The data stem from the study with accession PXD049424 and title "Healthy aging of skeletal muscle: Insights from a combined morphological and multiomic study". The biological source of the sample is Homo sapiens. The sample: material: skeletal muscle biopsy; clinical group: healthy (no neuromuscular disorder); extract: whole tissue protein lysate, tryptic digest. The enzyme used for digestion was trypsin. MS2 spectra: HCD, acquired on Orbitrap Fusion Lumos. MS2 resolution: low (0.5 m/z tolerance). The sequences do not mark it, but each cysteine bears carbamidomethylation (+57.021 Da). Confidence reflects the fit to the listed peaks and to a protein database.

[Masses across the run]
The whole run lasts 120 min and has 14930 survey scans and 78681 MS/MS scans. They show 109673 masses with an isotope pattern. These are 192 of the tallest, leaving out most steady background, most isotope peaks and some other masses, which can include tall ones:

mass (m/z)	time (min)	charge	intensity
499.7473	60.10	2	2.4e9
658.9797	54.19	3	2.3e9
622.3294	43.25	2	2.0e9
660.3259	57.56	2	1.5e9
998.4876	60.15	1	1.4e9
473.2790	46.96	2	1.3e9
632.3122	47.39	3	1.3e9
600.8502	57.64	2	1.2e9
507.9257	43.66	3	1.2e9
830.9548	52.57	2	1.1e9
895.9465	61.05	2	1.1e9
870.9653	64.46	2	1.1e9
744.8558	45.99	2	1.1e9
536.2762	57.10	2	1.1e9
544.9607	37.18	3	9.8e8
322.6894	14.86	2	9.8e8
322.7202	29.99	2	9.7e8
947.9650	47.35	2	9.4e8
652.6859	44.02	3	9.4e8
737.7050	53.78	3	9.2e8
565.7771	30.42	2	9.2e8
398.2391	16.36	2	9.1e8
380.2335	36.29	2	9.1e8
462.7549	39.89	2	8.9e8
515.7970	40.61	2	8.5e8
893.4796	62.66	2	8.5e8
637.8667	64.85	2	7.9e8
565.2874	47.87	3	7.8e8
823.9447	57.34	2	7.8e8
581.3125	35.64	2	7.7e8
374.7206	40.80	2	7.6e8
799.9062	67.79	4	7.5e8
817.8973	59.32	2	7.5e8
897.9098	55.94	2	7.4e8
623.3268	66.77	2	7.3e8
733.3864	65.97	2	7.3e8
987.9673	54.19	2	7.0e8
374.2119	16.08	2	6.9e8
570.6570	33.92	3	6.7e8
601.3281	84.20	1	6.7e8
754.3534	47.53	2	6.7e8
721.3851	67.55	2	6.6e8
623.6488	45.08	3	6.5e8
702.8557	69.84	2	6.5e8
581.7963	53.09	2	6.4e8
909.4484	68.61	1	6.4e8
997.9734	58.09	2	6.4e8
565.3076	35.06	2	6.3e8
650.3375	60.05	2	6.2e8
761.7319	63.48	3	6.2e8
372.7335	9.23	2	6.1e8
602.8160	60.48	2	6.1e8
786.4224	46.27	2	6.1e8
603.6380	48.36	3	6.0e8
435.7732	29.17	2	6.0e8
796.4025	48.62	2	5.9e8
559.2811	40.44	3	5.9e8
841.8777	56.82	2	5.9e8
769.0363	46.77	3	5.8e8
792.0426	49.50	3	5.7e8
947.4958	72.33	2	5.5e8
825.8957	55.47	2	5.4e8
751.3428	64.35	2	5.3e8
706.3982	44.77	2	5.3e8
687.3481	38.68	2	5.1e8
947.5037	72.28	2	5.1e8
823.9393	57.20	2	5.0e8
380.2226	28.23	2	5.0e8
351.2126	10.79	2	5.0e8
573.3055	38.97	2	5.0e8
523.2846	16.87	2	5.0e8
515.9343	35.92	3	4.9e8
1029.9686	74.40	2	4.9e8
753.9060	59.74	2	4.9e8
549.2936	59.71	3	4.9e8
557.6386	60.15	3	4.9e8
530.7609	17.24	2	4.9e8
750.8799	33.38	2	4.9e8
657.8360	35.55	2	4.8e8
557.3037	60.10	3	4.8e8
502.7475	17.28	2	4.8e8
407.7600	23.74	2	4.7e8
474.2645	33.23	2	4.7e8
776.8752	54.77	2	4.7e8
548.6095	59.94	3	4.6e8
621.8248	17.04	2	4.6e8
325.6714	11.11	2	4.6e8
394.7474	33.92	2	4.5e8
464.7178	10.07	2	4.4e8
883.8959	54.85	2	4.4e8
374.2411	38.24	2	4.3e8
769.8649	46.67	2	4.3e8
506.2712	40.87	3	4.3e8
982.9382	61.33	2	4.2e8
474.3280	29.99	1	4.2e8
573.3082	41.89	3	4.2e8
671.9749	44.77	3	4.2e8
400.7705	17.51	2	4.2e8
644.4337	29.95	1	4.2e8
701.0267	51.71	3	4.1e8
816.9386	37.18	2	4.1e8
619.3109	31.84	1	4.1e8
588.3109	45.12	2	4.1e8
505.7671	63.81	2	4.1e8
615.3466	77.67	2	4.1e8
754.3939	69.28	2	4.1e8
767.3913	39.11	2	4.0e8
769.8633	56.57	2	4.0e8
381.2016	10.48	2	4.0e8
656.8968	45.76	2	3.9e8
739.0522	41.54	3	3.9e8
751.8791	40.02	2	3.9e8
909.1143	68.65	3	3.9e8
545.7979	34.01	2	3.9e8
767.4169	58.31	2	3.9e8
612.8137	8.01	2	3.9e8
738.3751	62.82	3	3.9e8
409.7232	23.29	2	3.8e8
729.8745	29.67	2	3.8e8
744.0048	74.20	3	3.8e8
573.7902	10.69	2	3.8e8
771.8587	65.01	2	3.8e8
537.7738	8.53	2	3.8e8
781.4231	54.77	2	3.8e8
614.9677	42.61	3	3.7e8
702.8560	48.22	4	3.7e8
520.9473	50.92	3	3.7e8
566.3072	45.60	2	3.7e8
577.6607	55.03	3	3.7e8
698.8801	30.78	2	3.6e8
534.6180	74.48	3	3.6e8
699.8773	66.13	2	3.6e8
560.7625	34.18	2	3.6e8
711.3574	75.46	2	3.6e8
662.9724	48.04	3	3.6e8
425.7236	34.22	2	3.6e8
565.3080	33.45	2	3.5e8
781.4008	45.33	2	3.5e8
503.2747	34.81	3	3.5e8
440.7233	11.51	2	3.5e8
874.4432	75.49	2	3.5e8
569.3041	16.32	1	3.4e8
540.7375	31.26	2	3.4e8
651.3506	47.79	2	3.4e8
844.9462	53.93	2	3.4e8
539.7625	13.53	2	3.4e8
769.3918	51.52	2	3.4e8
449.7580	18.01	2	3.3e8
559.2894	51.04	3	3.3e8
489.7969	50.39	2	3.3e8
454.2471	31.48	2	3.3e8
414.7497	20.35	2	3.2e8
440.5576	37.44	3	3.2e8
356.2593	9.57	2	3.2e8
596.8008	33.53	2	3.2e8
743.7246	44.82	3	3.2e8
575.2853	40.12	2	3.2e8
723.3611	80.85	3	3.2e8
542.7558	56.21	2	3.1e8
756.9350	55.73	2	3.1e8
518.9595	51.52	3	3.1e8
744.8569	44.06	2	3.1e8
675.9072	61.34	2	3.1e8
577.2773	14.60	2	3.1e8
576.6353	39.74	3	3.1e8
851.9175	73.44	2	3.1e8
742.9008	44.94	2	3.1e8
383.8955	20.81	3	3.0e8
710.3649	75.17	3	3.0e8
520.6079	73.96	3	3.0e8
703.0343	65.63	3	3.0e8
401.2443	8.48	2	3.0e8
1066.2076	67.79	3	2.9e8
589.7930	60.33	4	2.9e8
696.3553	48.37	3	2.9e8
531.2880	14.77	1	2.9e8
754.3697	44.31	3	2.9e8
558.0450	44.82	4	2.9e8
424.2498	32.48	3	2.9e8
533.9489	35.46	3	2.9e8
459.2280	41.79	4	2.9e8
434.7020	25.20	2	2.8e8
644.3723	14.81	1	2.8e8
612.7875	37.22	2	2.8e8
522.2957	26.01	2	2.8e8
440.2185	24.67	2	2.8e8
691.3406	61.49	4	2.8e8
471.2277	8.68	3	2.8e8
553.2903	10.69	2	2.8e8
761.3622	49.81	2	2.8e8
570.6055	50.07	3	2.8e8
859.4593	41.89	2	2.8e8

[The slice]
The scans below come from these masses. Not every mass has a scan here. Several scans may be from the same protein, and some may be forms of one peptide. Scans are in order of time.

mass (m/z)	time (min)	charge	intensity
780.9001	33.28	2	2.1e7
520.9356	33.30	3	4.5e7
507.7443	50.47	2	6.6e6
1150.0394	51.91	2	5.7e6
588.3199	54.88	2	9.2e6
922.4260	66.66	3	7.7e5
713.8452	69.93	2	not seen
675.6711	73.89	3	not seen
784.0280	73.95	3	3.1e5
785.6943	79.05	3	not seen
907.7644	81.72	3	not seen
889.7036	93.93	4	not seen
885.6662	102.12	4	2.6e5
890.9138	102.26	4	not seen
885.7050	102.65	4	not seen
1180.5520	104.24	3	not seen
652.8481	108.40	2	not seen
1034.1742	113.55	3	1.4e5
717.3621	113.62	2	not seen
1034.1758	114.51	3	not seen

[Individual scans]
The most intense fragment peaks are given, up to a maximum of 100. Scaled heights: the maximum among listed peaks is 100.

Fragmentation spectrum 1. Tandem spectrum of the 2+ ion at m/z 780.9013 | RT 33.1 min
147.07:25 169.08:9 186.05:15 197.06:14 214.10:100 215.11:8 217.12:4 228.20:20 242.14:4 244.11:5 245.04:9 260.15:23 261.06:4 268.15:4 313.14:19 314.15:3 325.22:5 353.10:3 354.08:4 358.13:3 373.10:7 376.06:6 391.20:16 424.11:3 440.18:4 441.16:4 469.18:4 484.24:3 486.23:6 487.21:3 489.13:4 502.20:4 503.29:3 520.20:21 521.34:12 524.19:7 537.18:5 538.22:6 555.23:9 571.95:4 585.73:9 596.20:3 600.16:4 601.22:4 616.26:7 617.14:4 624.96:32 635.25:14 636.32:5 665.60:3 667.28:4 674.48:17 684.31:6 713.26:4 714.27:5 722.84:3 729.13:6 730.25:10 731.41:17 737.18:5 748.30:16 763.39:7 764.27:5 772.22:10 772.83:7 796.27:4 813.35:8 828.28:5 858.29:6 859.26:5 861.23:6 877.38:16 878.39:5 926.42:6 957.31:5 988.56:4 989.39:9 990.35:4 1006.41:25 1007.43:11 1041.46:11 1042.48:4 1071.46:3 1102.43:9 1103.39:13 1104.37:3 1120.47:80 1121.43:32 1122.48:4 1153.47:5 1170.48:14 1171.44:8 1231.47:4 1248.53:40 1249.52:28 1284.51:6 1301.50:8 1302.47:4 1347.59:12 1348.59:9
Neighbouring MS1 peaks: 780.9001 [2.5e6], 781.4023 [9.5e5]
Call: VNVKNEEIDEMIK, probability 99%
Source protein: Myosin regulatory light chain 2, ventricular/cardiac muscle isoform (MYL2, P10916)
Labelled peaks: 214.10: b2+; 1120.47: y9+; 1248.53: y10+; 624.96: y10++; 1121.43: y9+ isotope; 1249.52: y10+ isotope; 147.07: y1+; 1006.41: y8+; 260.15: y2+; 520.20: y4+; 313.14: b3+; 731.41: y12++ or y6-NH3+; 674.48: y11++; 877.38: y7+; 391.20: y3+; 748.30: y6+; 186.05: a2+; 635.25: y5+; 1170.48: b10+; 197.06: b2-NH3+; 1103.39: y9-NH3+; 1347.59: y11+; 1041.46: b9+; 1007.43: y8+ isotope; 730.25: y6-H2O+; 989.39: y8-NH3+; 555.23: b5+; 585.73: b10++; 1102.43: y9-H2O+; 1348.59: y11+ isotope; 1301.50: b11+; 1171.44: b10+ isotope; 813.35: b7+; 373.10: y3-H2O+; 684.31: b6+; 1284.51: b11-NH3+; 926.42: b8+; 538.22: b5-NH3+; 1153.47: b10-NH3+; 878.39: y7+ isotope; 537.18: b5-H2O+; 636.32: y5+ isotope; 1302.47: b11+ isotope; 990.35: y8-NH3+ isotope; 1042.48: b9+ isotope; 502.20: y4-H2O+; 242.14: y2-H2O+; 667.28: b6-NH3+; 796.27: b7-NH3+; 424.11: b4-NH3+; 1104.37: y9-NH3+ isotope

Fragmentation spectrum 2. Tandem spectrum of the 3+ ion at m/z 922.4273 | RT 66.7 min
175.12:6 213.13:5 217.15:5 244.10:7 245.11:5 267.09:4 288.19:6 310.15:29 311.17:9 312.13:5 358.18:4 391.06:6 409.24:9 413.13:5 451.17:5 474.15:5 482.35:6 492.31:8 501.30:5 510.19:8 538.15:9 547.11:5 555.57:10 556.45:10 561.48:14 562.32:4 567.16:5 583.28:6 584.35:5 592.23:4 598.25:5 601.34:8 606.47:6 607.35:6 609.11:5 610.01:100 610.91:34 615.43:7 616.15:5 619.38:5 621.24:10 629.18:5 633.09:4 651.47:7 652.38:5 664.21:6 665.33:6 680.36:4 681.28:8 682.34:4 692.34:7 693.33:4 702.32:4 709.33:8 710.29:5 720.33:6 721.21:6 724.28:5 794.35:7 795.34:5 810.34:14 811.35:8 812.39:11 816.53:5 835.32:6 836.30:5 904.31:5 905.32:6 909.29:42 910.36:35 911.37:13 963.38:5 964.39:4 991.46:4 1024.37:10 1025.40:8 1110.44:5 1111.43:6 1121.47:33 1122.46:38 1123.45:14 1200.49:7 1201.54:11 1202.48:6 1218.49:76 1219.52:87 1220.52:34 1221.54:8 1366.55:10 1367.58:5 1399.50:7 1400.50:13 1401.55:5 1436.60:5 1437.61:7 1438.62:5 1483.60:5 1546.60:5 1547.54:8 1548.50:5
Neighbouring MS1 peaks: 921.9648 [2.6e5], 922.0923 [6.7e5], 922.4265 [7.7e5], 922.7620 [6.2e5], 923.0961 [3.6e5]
Call: FSKEEVDQ(deam)M(ox)FAAFPPDVTGNLDYK, probability 40%; FSKEEVDQM(ox)FAAFPPDVTGN(deam)LDYK, probability 35%; FSKEEVDQM(ox)FAAFPPDVTGNLDYK selected as M+1, probability 5%
Source protein: Myosin regulatory light chain 2, ventricular/cardiac muscle isoform (MYL2, P10916), if the peptide is right
Labelled peaks (first sequence): 610.01: y11++; 1219.52: b22-H2O++; 1218.49: y11+; 909.29: y8+; 1121.47: y10+; 310.15: y2+; 561.48: y10++; 810.34: y7+; 1400.50: b12+; 1201.54: y11-NH3+; 1024.37: y9+; 621.24: b5+; 409.24: b7-H2O++; 538.15: y4+; 1547.54: b13+; 811.35: y7+ isotope; 709.33: y6+; 1025.40: y9+ isotope; 492.31: b4+; 1200.49: y11-H2O+; 1202.48: y11-NH3+ isotope; 1111.43: b9+; 720.33: b6+; 835.32: b7+; 1401.55: b12+ isotope; 1436.60: y13+; 474.15: b4-H2O+; 1548.50: b13+ isotope; 710.29: y6+ isotope; 702.32: b6-H2O+

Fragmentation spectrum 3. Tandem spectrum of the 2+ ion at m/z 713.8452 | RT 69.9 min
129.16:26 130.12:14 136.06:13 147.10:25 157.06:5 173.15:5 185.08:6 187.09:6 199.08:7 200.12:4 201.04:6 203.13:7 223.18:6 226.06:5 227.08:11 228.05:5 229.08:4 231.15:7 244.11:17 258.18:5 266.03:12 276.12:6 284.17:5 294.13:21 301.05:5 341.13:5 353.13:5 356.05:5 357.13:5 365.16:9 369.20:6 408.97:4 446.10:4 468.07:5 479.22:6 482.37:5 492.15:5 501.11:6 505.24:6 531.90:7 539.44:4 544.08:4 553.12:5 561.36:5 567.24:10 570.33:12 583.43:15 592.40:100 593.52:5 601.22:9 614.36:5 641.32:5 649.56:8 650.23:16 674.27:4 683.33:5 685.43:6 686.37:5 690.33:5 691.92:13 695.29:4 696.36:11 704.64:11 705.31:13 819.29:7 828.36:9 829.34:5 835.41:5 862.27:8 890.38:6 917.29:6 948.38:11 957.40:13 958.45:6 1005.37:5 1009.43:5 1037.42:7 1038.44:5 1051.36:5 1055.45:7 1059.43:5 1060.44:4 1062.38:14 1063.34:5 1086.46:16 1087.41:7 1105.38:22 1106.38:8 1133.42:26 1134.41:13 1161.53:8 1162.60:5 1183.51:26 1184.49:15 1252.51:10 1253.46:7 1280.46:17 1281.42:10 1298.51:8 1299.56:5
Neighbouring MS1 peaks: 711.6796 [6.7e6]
Call: GADPEETILNAFK + a sodium ion in place of a proton (+21.982 Da) (site open), probability 90%
Source protein: Myosin regulatory light chain 2, ventricular/cardiac muscle isoform (MYL2, P10916)
Labelled peaks: 592.40: y5+ or y10++; 1183.51: y10+; 1133.42: b11+; 129.16: b2+ or y1-H2O+; 147.10: y1+; 294.13: y2+; 244.11: b3+; 1280.46: b12+; 650.23: y11++; 1086.46: y9+; 1184.49: y10+ isotope; 583.43: y10-H2O++; 1062.38: b10+; 705.31: y6+; 957.40: y8+; 1134.41: b11+ isotope; 704.64: prec-H2O++; 948.38: b9+; 1252.51: a12+; 1281.42: b12+ isotope; 365.16: y3+; 1298.51: y11+; 1087.41: y9+ isotope; 276.12: y2-H2O+; 958.45: y8+ isotope; 479.22: y4+; 835.41: b8+; 226.06: b3-H2O+; 341.13: b4+; 1063.34: b10+ isotope; 353.13: y6++; 1299.56: y11+ isotope

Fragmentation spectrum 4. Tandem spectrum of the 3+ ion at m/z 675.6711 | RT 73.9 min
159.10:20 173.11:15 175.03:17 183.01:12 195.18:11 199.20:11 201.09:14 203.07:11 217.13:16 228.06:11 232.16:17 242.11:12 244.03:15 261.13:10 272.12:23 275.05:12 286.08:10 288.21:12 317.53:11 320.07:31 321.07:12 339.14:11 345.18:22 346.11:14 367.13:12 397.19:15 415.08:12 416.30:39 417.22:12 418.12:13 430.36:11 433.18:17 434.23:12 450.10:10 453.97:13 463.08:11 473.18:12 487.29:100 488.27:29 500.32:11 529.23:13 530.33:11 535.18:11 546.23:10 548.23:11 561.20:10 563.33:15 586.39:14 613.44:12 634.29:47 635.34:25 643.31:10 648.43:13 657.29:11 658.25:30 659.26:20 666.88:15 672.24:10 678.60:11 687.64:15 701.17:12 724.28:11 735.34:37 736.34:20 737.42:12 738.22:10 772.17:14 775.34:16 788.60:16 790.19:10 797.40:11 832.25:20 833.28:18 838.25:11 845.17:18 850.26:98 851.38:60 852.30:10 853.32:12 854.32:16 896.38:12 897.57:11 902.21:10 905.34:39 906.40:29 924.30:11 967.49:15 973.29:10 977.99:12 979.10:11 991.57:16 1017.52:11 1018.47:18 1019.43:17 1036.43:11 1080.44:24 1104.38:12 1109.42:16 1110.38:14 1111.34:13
Call: DGFIDKNDLR(cit)DTFAALGR, probability 90%
Source protein: Myosin regulatory light chain 2, ventricular/cardiac muscle isoform (MYL2, P10916)
Labelled peaks: 487.29: y5+; 850.26: y8+; 851.38: y8+ isotope; 634.29: y6+; 416.30: y4+; 905.34: b8+; 735.34: y7+; 320.07: b3+; 658.25: b6-H2O+; 488.27: y5+ isotope; 635.34: y6+ isotope; 345.18: y3+; 736.34: y7+ isotope; 1018.47: b9+; 232.16: y2+; 175.03: y1+; 433.18: b4+; 173.11: y3++ or b2+; 417.22: y4+ isotope; 853.32: y15++; 548.23: b5+

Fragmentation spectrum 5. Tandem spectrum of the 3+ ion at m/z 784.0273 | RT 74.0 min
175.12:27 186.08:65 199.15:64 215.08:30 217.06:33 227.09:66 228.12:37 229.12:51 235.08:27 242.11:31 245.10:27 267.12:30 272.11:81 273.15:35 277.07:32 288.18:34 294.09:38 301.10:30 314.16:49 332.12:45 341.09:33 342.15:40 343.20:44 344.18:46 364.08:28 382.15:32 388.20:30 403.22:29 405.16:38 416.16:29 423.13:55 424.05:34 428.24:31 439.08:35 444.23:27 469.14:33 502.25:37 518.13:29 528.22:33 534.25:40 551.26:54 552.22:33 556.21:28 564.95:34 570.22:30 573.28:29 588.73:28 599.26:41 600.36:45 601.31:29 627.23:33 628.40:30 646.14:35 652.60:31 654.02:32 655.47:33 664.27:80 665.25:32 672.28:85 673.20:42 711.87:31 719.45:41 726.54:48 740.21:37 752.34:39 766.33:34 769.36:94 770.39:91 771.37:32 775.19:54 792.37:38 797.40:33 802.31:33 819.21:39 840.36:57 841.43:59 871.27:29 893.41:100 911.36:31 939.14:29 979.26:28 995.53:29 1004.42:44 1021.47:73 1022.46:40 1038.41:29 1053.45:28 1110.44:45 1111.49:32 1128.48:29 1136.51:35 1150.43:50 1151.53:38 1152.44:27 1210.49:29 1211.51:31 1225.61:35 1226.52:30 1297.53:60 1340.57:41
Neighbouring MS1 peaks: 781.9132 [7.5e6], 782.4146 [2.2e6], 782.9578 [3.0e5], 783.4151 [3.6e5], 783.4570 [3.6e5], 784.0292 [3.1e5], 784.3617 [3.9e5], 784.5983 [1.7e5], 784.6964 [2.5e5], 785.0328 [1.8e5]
Call: AGGAN(deam)SNVFSM(ox)FEQTQIQEFK, probability 50%; AGGANSN(deam)VFSM(ox)FEQTQIQEFK, probability 45%
Positional isomers that this scan does not fully resolve.
Source protein: Myosin regulatory light chain 2, ventricular/cardiac muscle isoform (MYL2, P10916)
Labelled peaks (first sequence): 893.41: y7+; 672.28: b8+; 664.27: y5+; 1021.47: y8+; 186.08: b3+; 1297.53: y10+; 840.36: y13++; 423.13: y3+; 551.26: y4+; 1150.43: y9+; 673.20: b8+ isotope; 1022.46: y8+ isotope; 819.21: b9+; 792.37: y6+; 1151.53: y9+ isotope; 294.09: y2+; 766.33: y12++; 518.13: b11-H2O++; 573.28: b7+; 1038.41: y17-H2O++; 556.21: b7-NH3+; 1053.45: b11+

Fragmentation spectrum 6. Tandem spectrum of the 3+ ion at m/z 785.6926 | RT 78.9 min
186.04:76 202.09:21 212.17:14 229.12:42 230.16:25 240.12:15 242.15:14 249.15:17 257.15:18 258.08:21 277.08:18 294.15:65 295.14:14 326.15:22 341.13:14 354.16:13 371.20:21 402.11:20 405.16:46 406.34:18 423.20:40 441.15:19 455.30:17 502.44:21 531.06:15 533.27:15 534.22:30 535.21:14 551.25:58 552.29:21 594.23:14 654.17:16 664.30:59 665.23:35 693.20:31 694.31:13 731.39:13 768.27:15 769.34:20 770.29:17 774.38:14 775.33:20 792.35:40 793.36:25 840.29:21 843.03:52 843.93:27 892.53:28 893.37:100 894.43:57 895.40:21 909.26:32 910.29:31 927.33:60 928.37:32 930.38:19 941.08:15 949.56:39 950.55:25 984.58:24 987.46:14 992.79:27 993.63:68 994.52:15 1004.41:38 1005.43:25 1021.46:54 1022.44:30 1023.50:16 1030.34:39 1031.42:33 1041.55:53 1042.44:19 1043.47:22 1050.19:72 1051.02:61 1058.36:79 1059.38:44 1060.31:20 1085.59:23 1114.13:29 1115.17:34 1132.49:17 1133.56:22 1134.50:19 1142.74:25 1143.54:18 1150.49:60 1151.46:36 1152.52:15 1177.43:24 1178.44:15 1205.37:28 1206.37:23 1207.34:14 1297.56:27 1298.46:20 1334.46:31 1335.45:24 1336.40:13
Call: no peptide assigned

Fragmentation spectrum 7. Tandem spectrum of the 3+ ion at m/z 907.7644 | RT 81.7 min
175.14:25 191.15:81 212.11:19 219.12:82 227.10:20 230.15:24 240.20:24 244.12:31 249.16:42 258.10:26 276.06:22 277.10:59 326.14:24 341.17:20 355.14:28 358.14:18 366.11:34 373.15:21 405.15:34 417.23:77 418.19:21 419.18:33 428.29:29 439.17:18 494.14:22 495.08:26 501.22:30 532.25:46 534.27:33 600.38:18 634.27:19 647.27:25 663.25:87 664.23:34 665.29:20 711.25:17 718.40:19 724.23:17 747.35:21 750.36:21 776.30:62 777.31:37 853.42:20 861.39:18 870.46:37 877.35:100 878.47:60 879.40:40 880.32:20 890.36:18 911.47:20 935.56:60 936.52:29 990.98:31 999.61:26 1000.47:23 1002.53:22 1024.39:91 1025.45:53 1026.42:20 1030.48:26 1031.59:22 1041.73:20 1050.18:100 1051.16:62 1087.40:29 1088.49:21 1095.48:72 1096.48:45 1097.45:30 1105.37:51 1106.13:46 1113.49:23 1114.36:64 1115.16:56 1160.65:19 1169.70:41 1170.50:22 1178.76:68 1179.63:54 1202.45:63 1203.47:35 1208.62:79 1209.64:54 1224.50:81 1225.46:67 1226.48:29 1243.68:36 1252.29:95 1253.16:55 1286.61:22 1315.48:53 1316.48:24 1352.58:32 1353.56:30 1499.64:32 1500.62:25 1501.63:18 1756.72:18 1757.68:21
Call: SMFEQTQIQEFKEAFTIMDQNR, probability 99%
Source protein: Myosin regulatory light chain 2, ventricular/cardiac muscle isoform (MYL2, P10916)
Labelled peaks: 877.35: y7+; 1050.18: y17++; 1252.29: y20++; 1024.39: y8+; 663.25: y5+; 219.12: b2+; 1224.50: y10+; 417.23: y3+; 1095.48: y9+; 1178.76: y19++; 1225.46: y10+ isotope; 1114.36: y18++; 776.30: y6+; 878.47: y7+ isotope; 935.56: y15++; 1025.45: y8+ isotope; 532.25: y4+; 1096.48: y9+ isotope; 777.31: y6+ isotope; 366.11: b3+; 664.23: y5+ isotope; 1499.64: y12+; 1352.58: y11+; 1353.56: y11+ isotope; 495.08: b4+; 999.61: y16++; 1030.48: b17++; 175.14: y1+; 1500.62: y12+ isotope; 750.36: y12++; 418.19: y3+ isotope; 1757.68: y14+ isotope; 439.17: y7++; 1756.72: y14+; 724.23: b6+

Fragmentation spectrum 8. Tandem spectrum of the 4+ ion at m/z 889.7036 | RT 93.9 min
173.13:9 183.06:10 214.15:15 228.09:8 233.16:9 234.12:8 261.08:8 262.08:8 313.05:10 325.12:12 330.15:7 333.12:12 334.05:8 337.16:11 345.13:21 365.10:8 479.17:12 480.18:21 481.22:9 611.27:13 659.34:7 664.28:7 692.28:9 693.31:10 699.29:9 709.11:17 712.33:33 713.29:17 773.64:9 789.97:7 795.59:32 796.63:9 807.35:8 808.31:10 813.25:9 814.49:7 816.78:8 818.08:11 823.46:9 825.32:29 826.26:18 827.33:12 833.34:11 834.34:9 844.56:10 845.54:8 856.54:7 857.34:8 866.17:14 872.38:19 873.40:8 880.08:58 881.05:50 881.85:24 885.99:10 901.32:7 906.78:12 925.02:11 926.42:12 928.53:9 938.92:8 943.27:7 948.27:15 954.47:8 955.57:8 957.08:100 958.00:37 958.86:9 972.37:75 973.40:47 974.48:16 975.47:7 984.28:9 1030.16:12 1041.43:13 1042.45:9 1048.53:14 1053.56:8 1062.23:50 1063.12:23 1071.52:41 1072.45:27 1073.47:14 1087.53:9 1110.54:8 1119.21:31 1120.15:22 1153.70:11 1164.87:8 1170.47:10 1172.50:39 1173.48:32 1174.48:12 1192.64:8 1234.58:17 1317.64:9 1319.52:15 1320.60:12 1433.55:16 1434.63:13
Compared with scan 1, this peptide measures about 1995.00 Da heavier. The peaks in common include scan 1's b2+, b3+, b7+, b8+, b9+ and b10+.
Call: VNVKNEEIDEM(ox)IKEAPGPINFTVFLTMFGEK, probability 99%
Source protein: Myosin regulatory light chain 2, ventricular/cardiac muscle isoform (MYL2, P10916)
Labelled peaks: 957.08: b17++; 972.37: y8+; 880.08: b15++; 1062.23: b19++; 973.40: y8+ isotope; 1071.52: y9+; 1172.50: y10+; 712.33: y6+; 795.59: b21+++; 1173.48: y10+ isotope; 1119.21: b20++; 825.32: y7+; 1072.45: y9+ isotope; 480.18: y4+; 826.26: y7+ isotope; 713.29: y6+ isotope; 1433.55: y12+; 214.15: b2+; 1319.52: y11+; 1434.63: y12+ isotope; 611.27: y5+; 1041.43: b9+; 333.12: y3+; 926.42: b8+; 1320.60: y11+ isotope; 313.05: b3+; 1170.47: b10+; 808.31: y7-NH3+; 844.56: b14++; 813.25: b7+; 1317.64: b11+; 928.53: b16++; 481.22: y4+ isotope; 1042.45: b9+ isotope; 807.35: y7-H2O+; 1192.64: b21++; 659.34: b11++

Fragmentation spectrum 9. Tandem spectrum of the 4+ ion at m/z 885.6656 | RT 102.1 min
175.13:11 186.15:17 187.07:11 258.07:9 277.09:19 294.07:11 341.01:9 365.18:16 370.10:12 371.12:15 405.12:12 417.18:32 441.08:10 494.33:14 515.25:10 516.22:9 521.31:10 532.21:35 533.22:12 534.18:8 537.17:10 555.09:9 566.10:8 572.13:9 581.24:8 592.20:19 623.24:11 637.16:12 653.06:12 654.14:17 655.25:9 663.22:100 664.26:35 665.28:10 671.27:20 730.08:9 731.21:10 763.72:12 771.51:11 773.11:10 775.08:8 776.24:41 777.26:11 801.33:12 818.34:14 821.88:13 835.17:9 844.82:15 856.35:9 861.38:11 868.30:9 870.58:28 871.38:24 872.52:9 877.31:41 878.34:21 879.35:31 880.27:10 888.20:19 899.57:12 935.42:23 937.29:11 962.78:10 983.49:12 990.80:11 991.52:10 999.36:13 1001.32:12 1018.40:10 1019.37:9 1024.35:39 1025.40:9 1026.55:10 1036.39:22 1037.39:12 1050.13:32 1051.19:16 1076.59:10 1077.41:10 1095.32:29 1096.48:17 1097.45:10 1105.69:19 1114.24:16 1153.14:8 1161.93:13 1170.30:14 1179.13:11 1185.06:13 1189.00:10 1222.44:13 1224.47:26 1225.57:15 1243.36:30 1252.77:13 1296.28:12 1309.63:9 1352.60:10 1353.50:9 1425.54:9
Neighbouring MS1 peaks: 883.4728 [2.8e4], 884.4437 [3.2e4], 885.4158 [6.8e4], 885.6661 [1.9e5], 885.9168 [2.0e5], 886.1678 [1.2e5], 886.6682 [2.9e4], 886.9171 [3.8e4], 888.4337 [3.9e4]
Call: AGGANSNVFSMFEQTQIQEFKEAFTIMDQNR selected as M+1, probability 85%
Source protein: Myosin regulatory light chain 2, ventricular/cardiac muscle isoform (MYL2, P10916)
Labelled peaks: 663.22: y5+; 877.31: y7+; 776.24: y6+; 1024.35: y8+; 664.26: y5+ isotope; 532.21: y4+; 1050.13: y17++; 417.18: y3+; 1224.47: y10+; 935.42: y15++; 1036.39: b11+; 878.34: y7+ isotope; 671.27: b8+; 186.15: b3+ or b5++; 1114.24: y18++; 371.12: b5+; 1225.57: y10+ isotope; 818.34: b9+; 999.36: y16++; 1222.44: b22++; 1037.39: b11+ isotope; 801.33: b9-NH3+; 533.22: y4+ isotope; 175.13: y1+; 771.51: b15++; 777.26: y6+ isotope; 441.08: b6-NH3+; 1018.40: b11-H2O+; 1352.60: y11+; 1025.40: y8+ isotope; 572.13: b7+; 1353.50: y11+ isotope

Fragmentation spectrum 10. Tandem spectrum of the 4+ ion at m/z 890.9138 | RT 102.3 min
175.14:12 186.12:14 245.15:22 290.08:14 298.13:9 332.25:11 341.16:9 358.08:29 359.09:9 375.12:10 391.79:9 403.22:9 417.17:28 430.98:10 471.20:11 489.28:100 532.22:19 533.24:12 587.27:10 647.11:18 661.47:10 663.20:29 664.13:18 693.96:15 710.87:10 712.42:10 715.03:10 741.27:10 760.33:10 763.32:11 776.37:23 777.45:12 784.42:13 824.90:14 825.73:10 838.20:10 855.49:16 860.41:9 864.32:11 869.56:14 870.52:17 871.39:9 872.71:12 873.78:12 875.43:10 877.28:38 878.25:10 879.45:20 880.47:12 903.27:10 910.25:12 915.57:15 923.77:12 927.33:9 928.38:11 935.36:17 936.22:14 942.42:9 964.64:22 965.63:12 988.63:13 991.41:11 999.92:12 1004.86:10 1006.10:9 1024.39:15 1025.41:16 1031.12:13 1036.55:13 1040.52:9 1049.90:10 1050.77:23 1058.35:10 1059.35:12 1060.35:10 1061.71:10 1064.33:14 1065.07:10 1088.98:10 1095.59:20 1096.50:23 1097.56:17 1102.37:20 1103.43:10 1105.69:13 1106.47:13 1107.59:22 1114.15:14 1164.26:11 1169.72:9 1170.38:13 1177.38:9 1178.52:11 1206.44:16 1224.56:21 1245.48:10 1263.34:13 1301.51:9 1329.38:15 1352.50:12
Compared with scan 7, this peptide measures about 839.35 Da heavier. The peaks in common include scan 7's y6+, y7+, y8+, y9+, y10+, y15++, y17++ and y18++.
Call: AGGANSNVFSMFEQTQIQEFKEAFTIMDQNR plus a sodium ion in place of a proton (+21.982 Da), site not determined, probability 90%
Source protein: Myosin regulatory light chain 2, ventricular/cardiac muscle isoform (MYL2, P10916)
Labelled peaks: 877.28: y7+; 663.20: y5+; 417.17: y3+; 776.37: y6+; 1224.56: y10+; 1095.59: y9+; 532.22: y4+; 935.36: y15++; 1024.39: y8+; 1114.15: y18++; 1263.34: y20++; 777.45: y6+ isotope; 175.14: y1+; 1049.90: y17++; 878.25: y7+ isotope; 860.41: y7-NH3+

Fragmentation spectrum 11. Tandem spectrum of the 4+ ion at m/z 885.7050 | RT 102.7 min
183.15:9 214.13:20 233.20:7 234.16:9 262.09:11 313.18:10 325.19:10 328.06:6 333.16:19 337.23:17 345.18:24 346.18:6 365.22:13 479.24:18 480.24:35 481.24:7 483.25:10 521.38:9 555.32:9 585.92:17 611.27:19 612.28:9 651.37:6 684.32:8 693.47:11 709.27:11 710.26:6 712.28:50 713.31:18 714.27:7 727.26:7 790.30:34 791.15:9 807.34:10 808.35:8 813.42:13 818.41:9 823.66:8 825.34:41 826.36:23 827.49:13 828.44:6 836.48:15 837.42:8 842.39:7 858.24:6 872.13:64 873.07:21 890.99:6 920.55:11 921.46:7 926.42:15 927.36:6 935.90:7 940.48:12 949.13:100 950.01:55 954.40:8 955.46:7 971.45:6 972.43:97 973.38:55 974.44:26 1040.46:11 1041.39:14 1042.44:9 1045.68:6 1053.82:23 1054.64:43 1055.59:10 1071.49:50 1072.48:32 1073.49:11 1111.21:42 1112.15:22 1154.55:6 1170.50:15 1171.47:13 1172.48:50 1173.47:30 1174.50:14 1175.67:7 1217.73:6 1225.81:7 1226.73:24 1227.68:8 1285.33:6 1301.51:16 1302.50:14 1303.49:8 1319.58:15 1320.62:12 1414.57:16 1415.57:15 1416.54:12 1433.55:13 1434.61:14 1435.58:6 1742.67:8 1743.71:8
Against scan 8, the neutral mass is about 15.99 Da lighter. The peaks in common include that scan's y5+, y6+, y7+, y8+, y9+, y10+, y11+ and y12+. Moved by the same mass, divided by the ion's charge: that scan's b11+ to 1301.51, b14++ to 836.48, b15++ to 872.13, b16++ to 920.55, b17++ to 949.13.
Call: VNVKNEEIDEMIKEAPGPINFTVFLTMFGEK, probability 99%
Source protein: Myosin regulatory light chain 2, ventricular/cardiac muscle isoform (MYL2, P10916)
Labelled peaks: 949.13: b17++; 972.43: y8+; 872.13: b15++; 973.38: y8+ isotope; 1172.48: y10+; 1071.49: y9+; 712.28: y6+; 1111.21: b20++; 825.34: y7+; 480.24: y4+; 790.30: b21+++; 1072.48: y9+ isotope; 1173.47: y10+ isotope; 826.36: y7+ isotope; 214.13: b2+; 333.16: y3+; 611.27: y5+; 713.31: y6+ isotope; 585.92: b10++; 1301.51: b11+; 1414.57: b12+ or b25++; 1170.50: b10+; 926.42: b8+; 836.48: b14++; 1319.58: y11+; 1302.50: b11+ isotope; 1041.39: b9+; 1434.61: y12+ isotope; 1433.55: y12+; 1171.47: b10+ isotope; 813.42: b7+; 1320.62: y11+ isotope; 920.55: b16++; 807.34: y7-H2O+; 313.18: b3+; 612.28: y5+ isotope; 1042.44: b9+ isotope; 555.32: b5+; 521.38: b9++; 1742.67: b15+; 954.40: y8-H2O+; 1743.71: b15+ isotope; 684.32: b6+; 481.24: y4+ isotope; 927.36: b8+ isotope; 1154.55: y10-H2O+

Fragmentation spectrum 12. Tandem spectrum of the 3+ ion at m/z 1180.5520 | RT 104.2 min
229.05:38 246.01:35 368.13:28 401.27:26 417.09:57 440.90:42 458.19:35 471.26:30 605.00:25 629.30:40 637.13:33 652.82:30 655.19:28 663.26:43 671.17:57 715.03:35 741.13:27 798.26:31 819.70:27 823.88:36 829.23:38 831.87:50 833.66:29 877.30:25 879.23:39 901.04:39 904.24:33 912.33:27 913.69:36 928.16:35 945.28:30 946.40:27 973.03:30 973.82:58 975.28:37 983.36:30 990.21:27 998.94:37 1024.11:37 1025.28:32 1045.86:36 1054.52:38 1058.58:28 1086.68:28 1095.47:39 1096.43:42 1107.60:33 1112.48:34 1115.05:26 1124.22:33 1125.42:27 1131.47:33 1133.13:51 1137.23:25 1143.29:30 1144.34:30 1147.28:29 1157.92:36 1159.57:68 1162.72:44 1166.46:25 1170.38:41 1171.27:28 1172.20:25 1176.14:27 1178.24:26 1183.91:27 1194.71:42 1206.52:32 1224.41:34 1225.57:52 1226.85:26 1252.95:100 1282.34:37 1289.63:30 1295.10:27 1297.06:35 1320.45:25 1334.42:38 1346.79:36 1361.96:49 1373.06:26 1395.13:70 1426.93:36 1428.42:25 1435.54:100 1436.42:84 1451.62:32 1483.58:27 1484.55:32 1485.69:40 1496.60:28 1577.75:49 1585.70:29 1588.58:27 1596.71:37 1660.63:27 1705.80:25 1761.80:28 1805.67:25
Call: AGGANSNVFSMFEQTQIQEFKEAFTIMDQNR selected as M+1, probability 55%; AGGANSNVFSMFEQTQIQ(deam)EFKEAFTIMDQNR, probability 15%; AGGANSNVFSMFEQTQ(deam)IQEFKEAFTIMDQNR, probability 10%; AGGANSNVFSMFEQ(deam)TQIQEFKEAFTIMDQNR, probability 5%
Source protein: Myosin regulatory light chain 2, ventricular/cardiac muscle isoform (MYL2, P10916)
Labelled peaks (first sequence): 417.09: y3+; 671.17: b8+; 663.26: y5+; 1095.47: y9+; 1157.92: b21++; 458.19: b6+; 1224.41: y10+; 1484.55: y24++; 1373.06: b25-H2O++; 877.30: y7+; 1166.46: b12-NH3+; 1705.80: y29++

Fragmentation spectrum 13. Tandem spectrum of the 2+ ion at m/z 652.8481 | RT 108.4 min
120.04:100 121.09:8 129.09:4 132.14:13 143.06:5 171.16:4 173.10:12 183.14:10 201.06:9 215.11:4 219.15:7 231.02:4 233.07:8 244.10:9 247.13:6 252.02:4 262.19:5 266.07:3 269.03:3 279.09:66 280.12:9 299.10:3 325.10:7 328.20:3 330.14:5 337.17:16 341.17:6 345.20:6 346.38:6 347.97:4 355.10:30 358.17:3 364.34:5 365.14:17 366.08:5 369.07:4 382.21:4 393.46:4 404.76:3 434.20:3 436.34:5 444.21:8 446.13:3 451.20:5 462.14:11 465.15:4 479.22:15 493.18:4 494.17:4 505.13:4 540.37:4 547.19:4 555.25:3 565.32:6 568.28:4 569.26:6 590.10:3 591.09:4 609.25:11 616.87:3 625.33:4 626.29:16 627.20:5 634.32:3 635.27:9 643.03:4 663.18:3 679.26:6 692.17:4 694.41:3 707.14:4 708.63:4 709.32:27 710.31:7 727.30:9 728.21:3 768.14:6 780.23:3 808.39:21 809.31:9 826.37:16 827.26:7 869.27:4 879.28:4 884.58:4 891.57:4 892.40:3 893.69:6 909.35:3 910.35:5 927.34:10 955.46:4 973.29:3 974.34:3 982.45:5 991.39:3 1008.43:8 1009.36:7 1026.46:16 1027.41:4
Call: EAPGPINFTVFL, probability 99%
Source protein: Myosin regulatory light chain 2, ventricular/cardiac muscle isoform (MYL2, P10916) (or a close relative)
Labelled peaks: 120.04: imm. F; 279.09: y2+; 355.10: b4+; 808.39: b8-H2O+; 1026.46: b10+; 826.37: b8+; 626.29: y5+; 337.17: b4-H2O+; 479.22: y4+; 132.14: y1+; 173.10: a2+; 609.25: y5-NH3+; 927.34: b9+; 183.14: b2-H2O+; 201.06: b2+; 1008.43: b10-H2O+; 827.26: b8+ isotope; 565.32: b6+; 679.26: b7+; 627.20: y5+ isotope; 910.35: b9-NH3+; 547.19: b6-H2O+; 1027.41: b10+ isotope; 909.35: b9-H2O+; 434.20: b5-H2O+

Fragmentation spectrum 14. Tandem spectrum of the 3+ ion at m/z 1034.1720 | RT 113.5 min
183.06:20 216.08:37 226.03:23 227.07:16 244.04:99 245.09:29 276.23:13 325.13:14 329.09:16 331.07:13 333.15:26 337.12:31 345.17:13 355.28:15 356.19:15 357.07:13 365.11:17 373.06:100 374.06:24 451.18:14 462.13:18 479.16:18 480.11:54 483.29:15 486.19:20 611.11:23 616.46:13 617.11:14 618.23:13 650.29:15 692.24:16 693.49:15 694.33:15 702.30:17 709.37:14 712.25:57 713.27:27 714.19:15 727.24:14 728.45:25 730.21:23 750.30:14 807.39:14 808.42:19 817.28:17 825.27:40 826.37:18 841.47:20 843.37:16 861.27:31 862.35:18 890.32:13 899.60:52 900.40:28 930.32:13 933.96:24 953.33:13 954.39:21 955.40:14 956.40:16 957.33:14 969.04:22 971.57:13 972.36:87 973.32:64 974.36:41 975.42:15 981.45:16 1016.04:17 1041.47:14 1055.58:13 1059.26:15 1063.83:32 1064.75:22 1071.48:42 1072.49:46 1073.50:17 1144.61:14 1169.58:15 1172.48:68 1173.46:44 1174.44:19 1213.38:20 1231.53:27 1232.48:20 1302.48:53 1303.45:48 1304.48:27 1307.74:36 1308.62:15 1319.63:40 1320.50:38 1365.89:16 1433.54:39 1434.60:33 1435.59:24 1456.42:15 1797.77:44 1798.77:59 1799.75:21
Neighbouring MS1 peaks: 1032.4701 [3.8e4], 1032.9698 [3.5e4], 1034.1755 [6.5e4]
Call: NEEIDEMIKEAPGPINFTVFLTMFGEK selected as M+1, probability 80%; NEEIDEMIKEAPGPIN(deam)FTVFLTMFGEK, probability 5%
The extra dalton could be deamidation or an isotope peak.
Source protein: Myosin regulatory light chain 2, ventricular/cardiac muscle isoform (MYL2, P10916)
Labelled peaks (first sequence): 373.06: b3+; 244.04: b2+; 972.36: y8+; 1172.48: y10+; 973.32: y8+ isotope; 1798.77: y16+ isotope; 712.25: y6+; 480.11: y4+; 1302.48: b11+; 899.60: y16++; 1303.45: b11+ isotope; 1797.77: y16+; 1173.46: y10+ isotope; 1071.48: y9+; 1319.63: y11+; 825.27: y7+; 1433.54: y12+; 1320.50: y11+ isotope; 216.08: a2+; 1307.74: y23++; 1434.60: y12+ isotope; 1063.83: y19++; 861.27: b7+; 713.27: y6+ isotope; 1231.53: b10+; 333.15: y3+; 374.06: b3+ isotope; 611.11: y5+; 226.03: b2-H2O+; 730.21: b6+; 954.39: y8-H2O+; 1213.38: b10-H2O+; 486.19: b4+; 1232.48: b10+ isotope; 826.37: y7+ isotope; 862.35: b7+ isotope; 462.13: y4-H2O+; 1456.42: b13+; 1055.58: b19-H2O++; 616.46: b10++

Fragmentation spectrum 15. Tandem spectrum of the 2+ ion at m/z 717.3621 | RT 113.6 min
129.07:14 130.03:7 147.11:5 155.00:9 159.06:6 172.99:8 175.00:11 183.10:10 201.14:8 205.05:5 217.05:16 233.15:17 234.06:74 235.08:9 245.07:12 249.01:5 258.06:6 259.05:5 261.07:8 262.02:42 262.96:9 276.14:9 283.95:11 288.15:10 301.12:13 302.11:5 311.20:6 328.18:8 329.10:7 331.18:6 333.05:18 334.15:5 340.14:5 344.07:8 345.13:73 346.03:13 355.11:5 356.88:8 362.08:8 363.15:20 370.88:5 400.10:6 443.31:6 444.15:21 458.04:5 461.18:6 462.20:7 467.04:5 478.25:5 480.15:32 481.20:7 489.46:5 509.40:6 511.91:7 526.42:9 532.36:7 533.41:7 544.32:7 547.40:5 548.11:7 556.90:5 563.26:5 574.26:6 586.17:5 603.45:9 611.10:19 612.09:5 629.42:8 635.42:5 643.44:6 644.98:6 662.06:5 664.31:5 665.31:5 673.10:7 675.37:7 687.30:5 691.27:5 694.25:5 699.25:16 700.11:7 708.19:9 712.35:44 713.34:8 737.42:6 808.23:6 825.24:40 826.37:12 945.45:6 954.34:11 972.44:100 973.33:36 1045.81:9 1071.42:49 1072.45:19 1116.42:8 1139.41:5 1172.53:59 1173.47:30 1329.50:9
Compared with scan 11, the neutral mass is about 2106.08 Da lighter. Recurring here: that scan's y3+, y4+, y5+, y6+, y7+, y8+, y9+ and y10+.
Call: NFTVFLTMFGEK, probability 99%
Source protein: Myosin regulatory light chain 2, ventricular/cardiac muscle isoform (MYL2, P10916) (or a close relative)
Labelled peaks: 972.44: y8+; 234.06: a2+; 345.13: b3-H2O+; 1172.53: y10+; 1071.42: y9+; 712.35: y6+; 262.02: b2+; 825.24: y7+; 973.33: y8+ isotope; 480.15: y4+; 1173.47: y10+ isotope; 444.15: b4-H2O+; 363.15: b3+; 611.10: y5+; 1072.45: y9+ isotope; 333.05: y3+; 129.07: y1-H2O+; 826.37: y7+ isotope; 245.07: b2-NH3+; 954.34: b8+; 708.19: prec-H2O++; 276.14: y2+; 713.34: y6+ isotope; 481.20: y4+ isotope; 808.23: y7-NH3+; 258.06: y2-H2O+; 612.09: y5+ isotope; 147.11: y1+

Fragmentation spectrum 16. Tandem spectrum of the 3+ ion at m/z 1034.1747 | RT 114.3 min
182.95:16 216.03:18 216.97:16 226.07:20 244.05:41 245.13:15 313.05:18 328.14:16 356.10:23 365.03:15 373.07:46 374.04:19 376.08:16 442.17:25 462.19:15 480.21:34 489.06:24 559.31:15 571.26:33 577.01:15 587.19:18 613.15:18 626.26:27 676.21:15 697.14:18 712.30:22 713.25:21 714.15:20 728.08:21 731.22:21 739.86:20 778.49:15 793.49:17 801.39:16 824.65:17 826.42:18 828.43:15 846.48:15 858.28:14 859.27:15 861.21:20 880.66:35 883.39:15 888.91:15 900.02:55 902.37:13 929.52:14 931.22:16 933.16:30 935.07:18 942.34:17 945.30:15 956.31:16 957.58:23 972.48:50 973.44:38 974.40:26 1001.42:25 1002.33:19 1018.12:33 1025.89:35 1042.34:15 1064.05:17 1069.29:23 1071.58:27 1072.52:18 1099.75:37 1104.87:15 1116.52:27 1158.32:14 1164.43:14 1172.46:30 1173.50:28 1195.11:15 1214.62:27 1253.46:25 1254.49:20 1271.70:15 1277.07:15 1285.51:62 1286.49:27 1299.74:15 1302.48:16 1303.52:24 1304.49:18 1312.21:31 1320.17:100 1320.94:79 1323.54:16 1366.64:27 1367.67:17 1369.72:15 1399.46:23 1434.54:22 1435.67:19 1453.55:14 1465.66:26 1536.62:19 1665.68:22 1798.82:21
Call: no peptide assigned

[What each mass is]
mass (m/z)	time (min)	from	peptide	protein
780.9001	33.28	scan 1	VNVKNEEIDEMIK	MYL2
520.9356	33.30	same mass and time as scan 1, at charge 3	VNVKNEEIDEMIK	MYL2
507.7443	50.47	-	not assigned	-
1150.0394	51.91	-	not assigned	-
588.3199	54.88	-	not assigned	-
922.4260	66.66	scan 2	FSKEEVDQ(deam)M(ox)FAAFPPDVTGNLDYK (only a guess)	MYL2, if the peptide is right
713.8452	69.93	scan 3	GADPEETILNAFK + a sodium ion in place of a proton (+21.982 Da) (site open)	MYL2
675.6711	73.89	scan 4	DGFIDKNDLR(cit)DTFAALGR	MYL2
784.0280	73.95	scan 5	AGGAN(deam)SNVFSM(ox)FEQTQIQEFK (site uncertain)	MYL2
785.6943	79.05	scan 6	not assigned	-
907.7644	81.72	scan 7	SMFEQTQIQEFKEAFTIMDQNR	MYL2
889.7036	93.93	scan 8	VNVKNEEIDEM(ox)IKEAPGPINFTVFLTMFGEK	MYL2
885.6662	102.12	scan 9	AGGANSNVFSMFEQTQIQEFKEAFTIMDQNR selected as M+1	MYL2
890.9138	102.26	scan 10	AGGANSNVFSMFEQTQIQEFKEAFTIMDQNR and a sodium ion in place of a proton (+21.982 Da), position not fixed by the fragments	MYL2
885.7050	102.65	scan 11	VNVKNEEIDEMIKEAPGPINFTVFLTMFGEK	MYL2
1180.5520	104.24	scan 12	AGGANSNVFSMFEQTQIQEFKEAFTIMDQNR selected as M+1 (modification uncertain)	MYL2
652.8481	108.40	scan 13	EAPGPINFTVFL	MYL2 (or a close relative)
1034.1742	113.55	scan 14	NEEIDEMIKEAPGPINFTVFLTMFGEK selected as M+1 (uncertain)	MYL2
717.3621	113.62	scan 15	NFTVFLTMFGEK	MYL2 (or a close relative)
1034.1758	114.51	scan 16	not assigned	-

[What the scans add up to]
- Scans 1, 3, 4, 5, 7, 8, 9, 10, 11, 12, 13, 14 and 15: 10 peptides of Myosin regulatory light chain 2, ventricular/cardiac muscle isoform (MYL2, P10916). These scans cover residues 10-89 and 92-104 of its 166 residues. 2 of the peptides could also come from a close relative. Scan 2 may belong here too.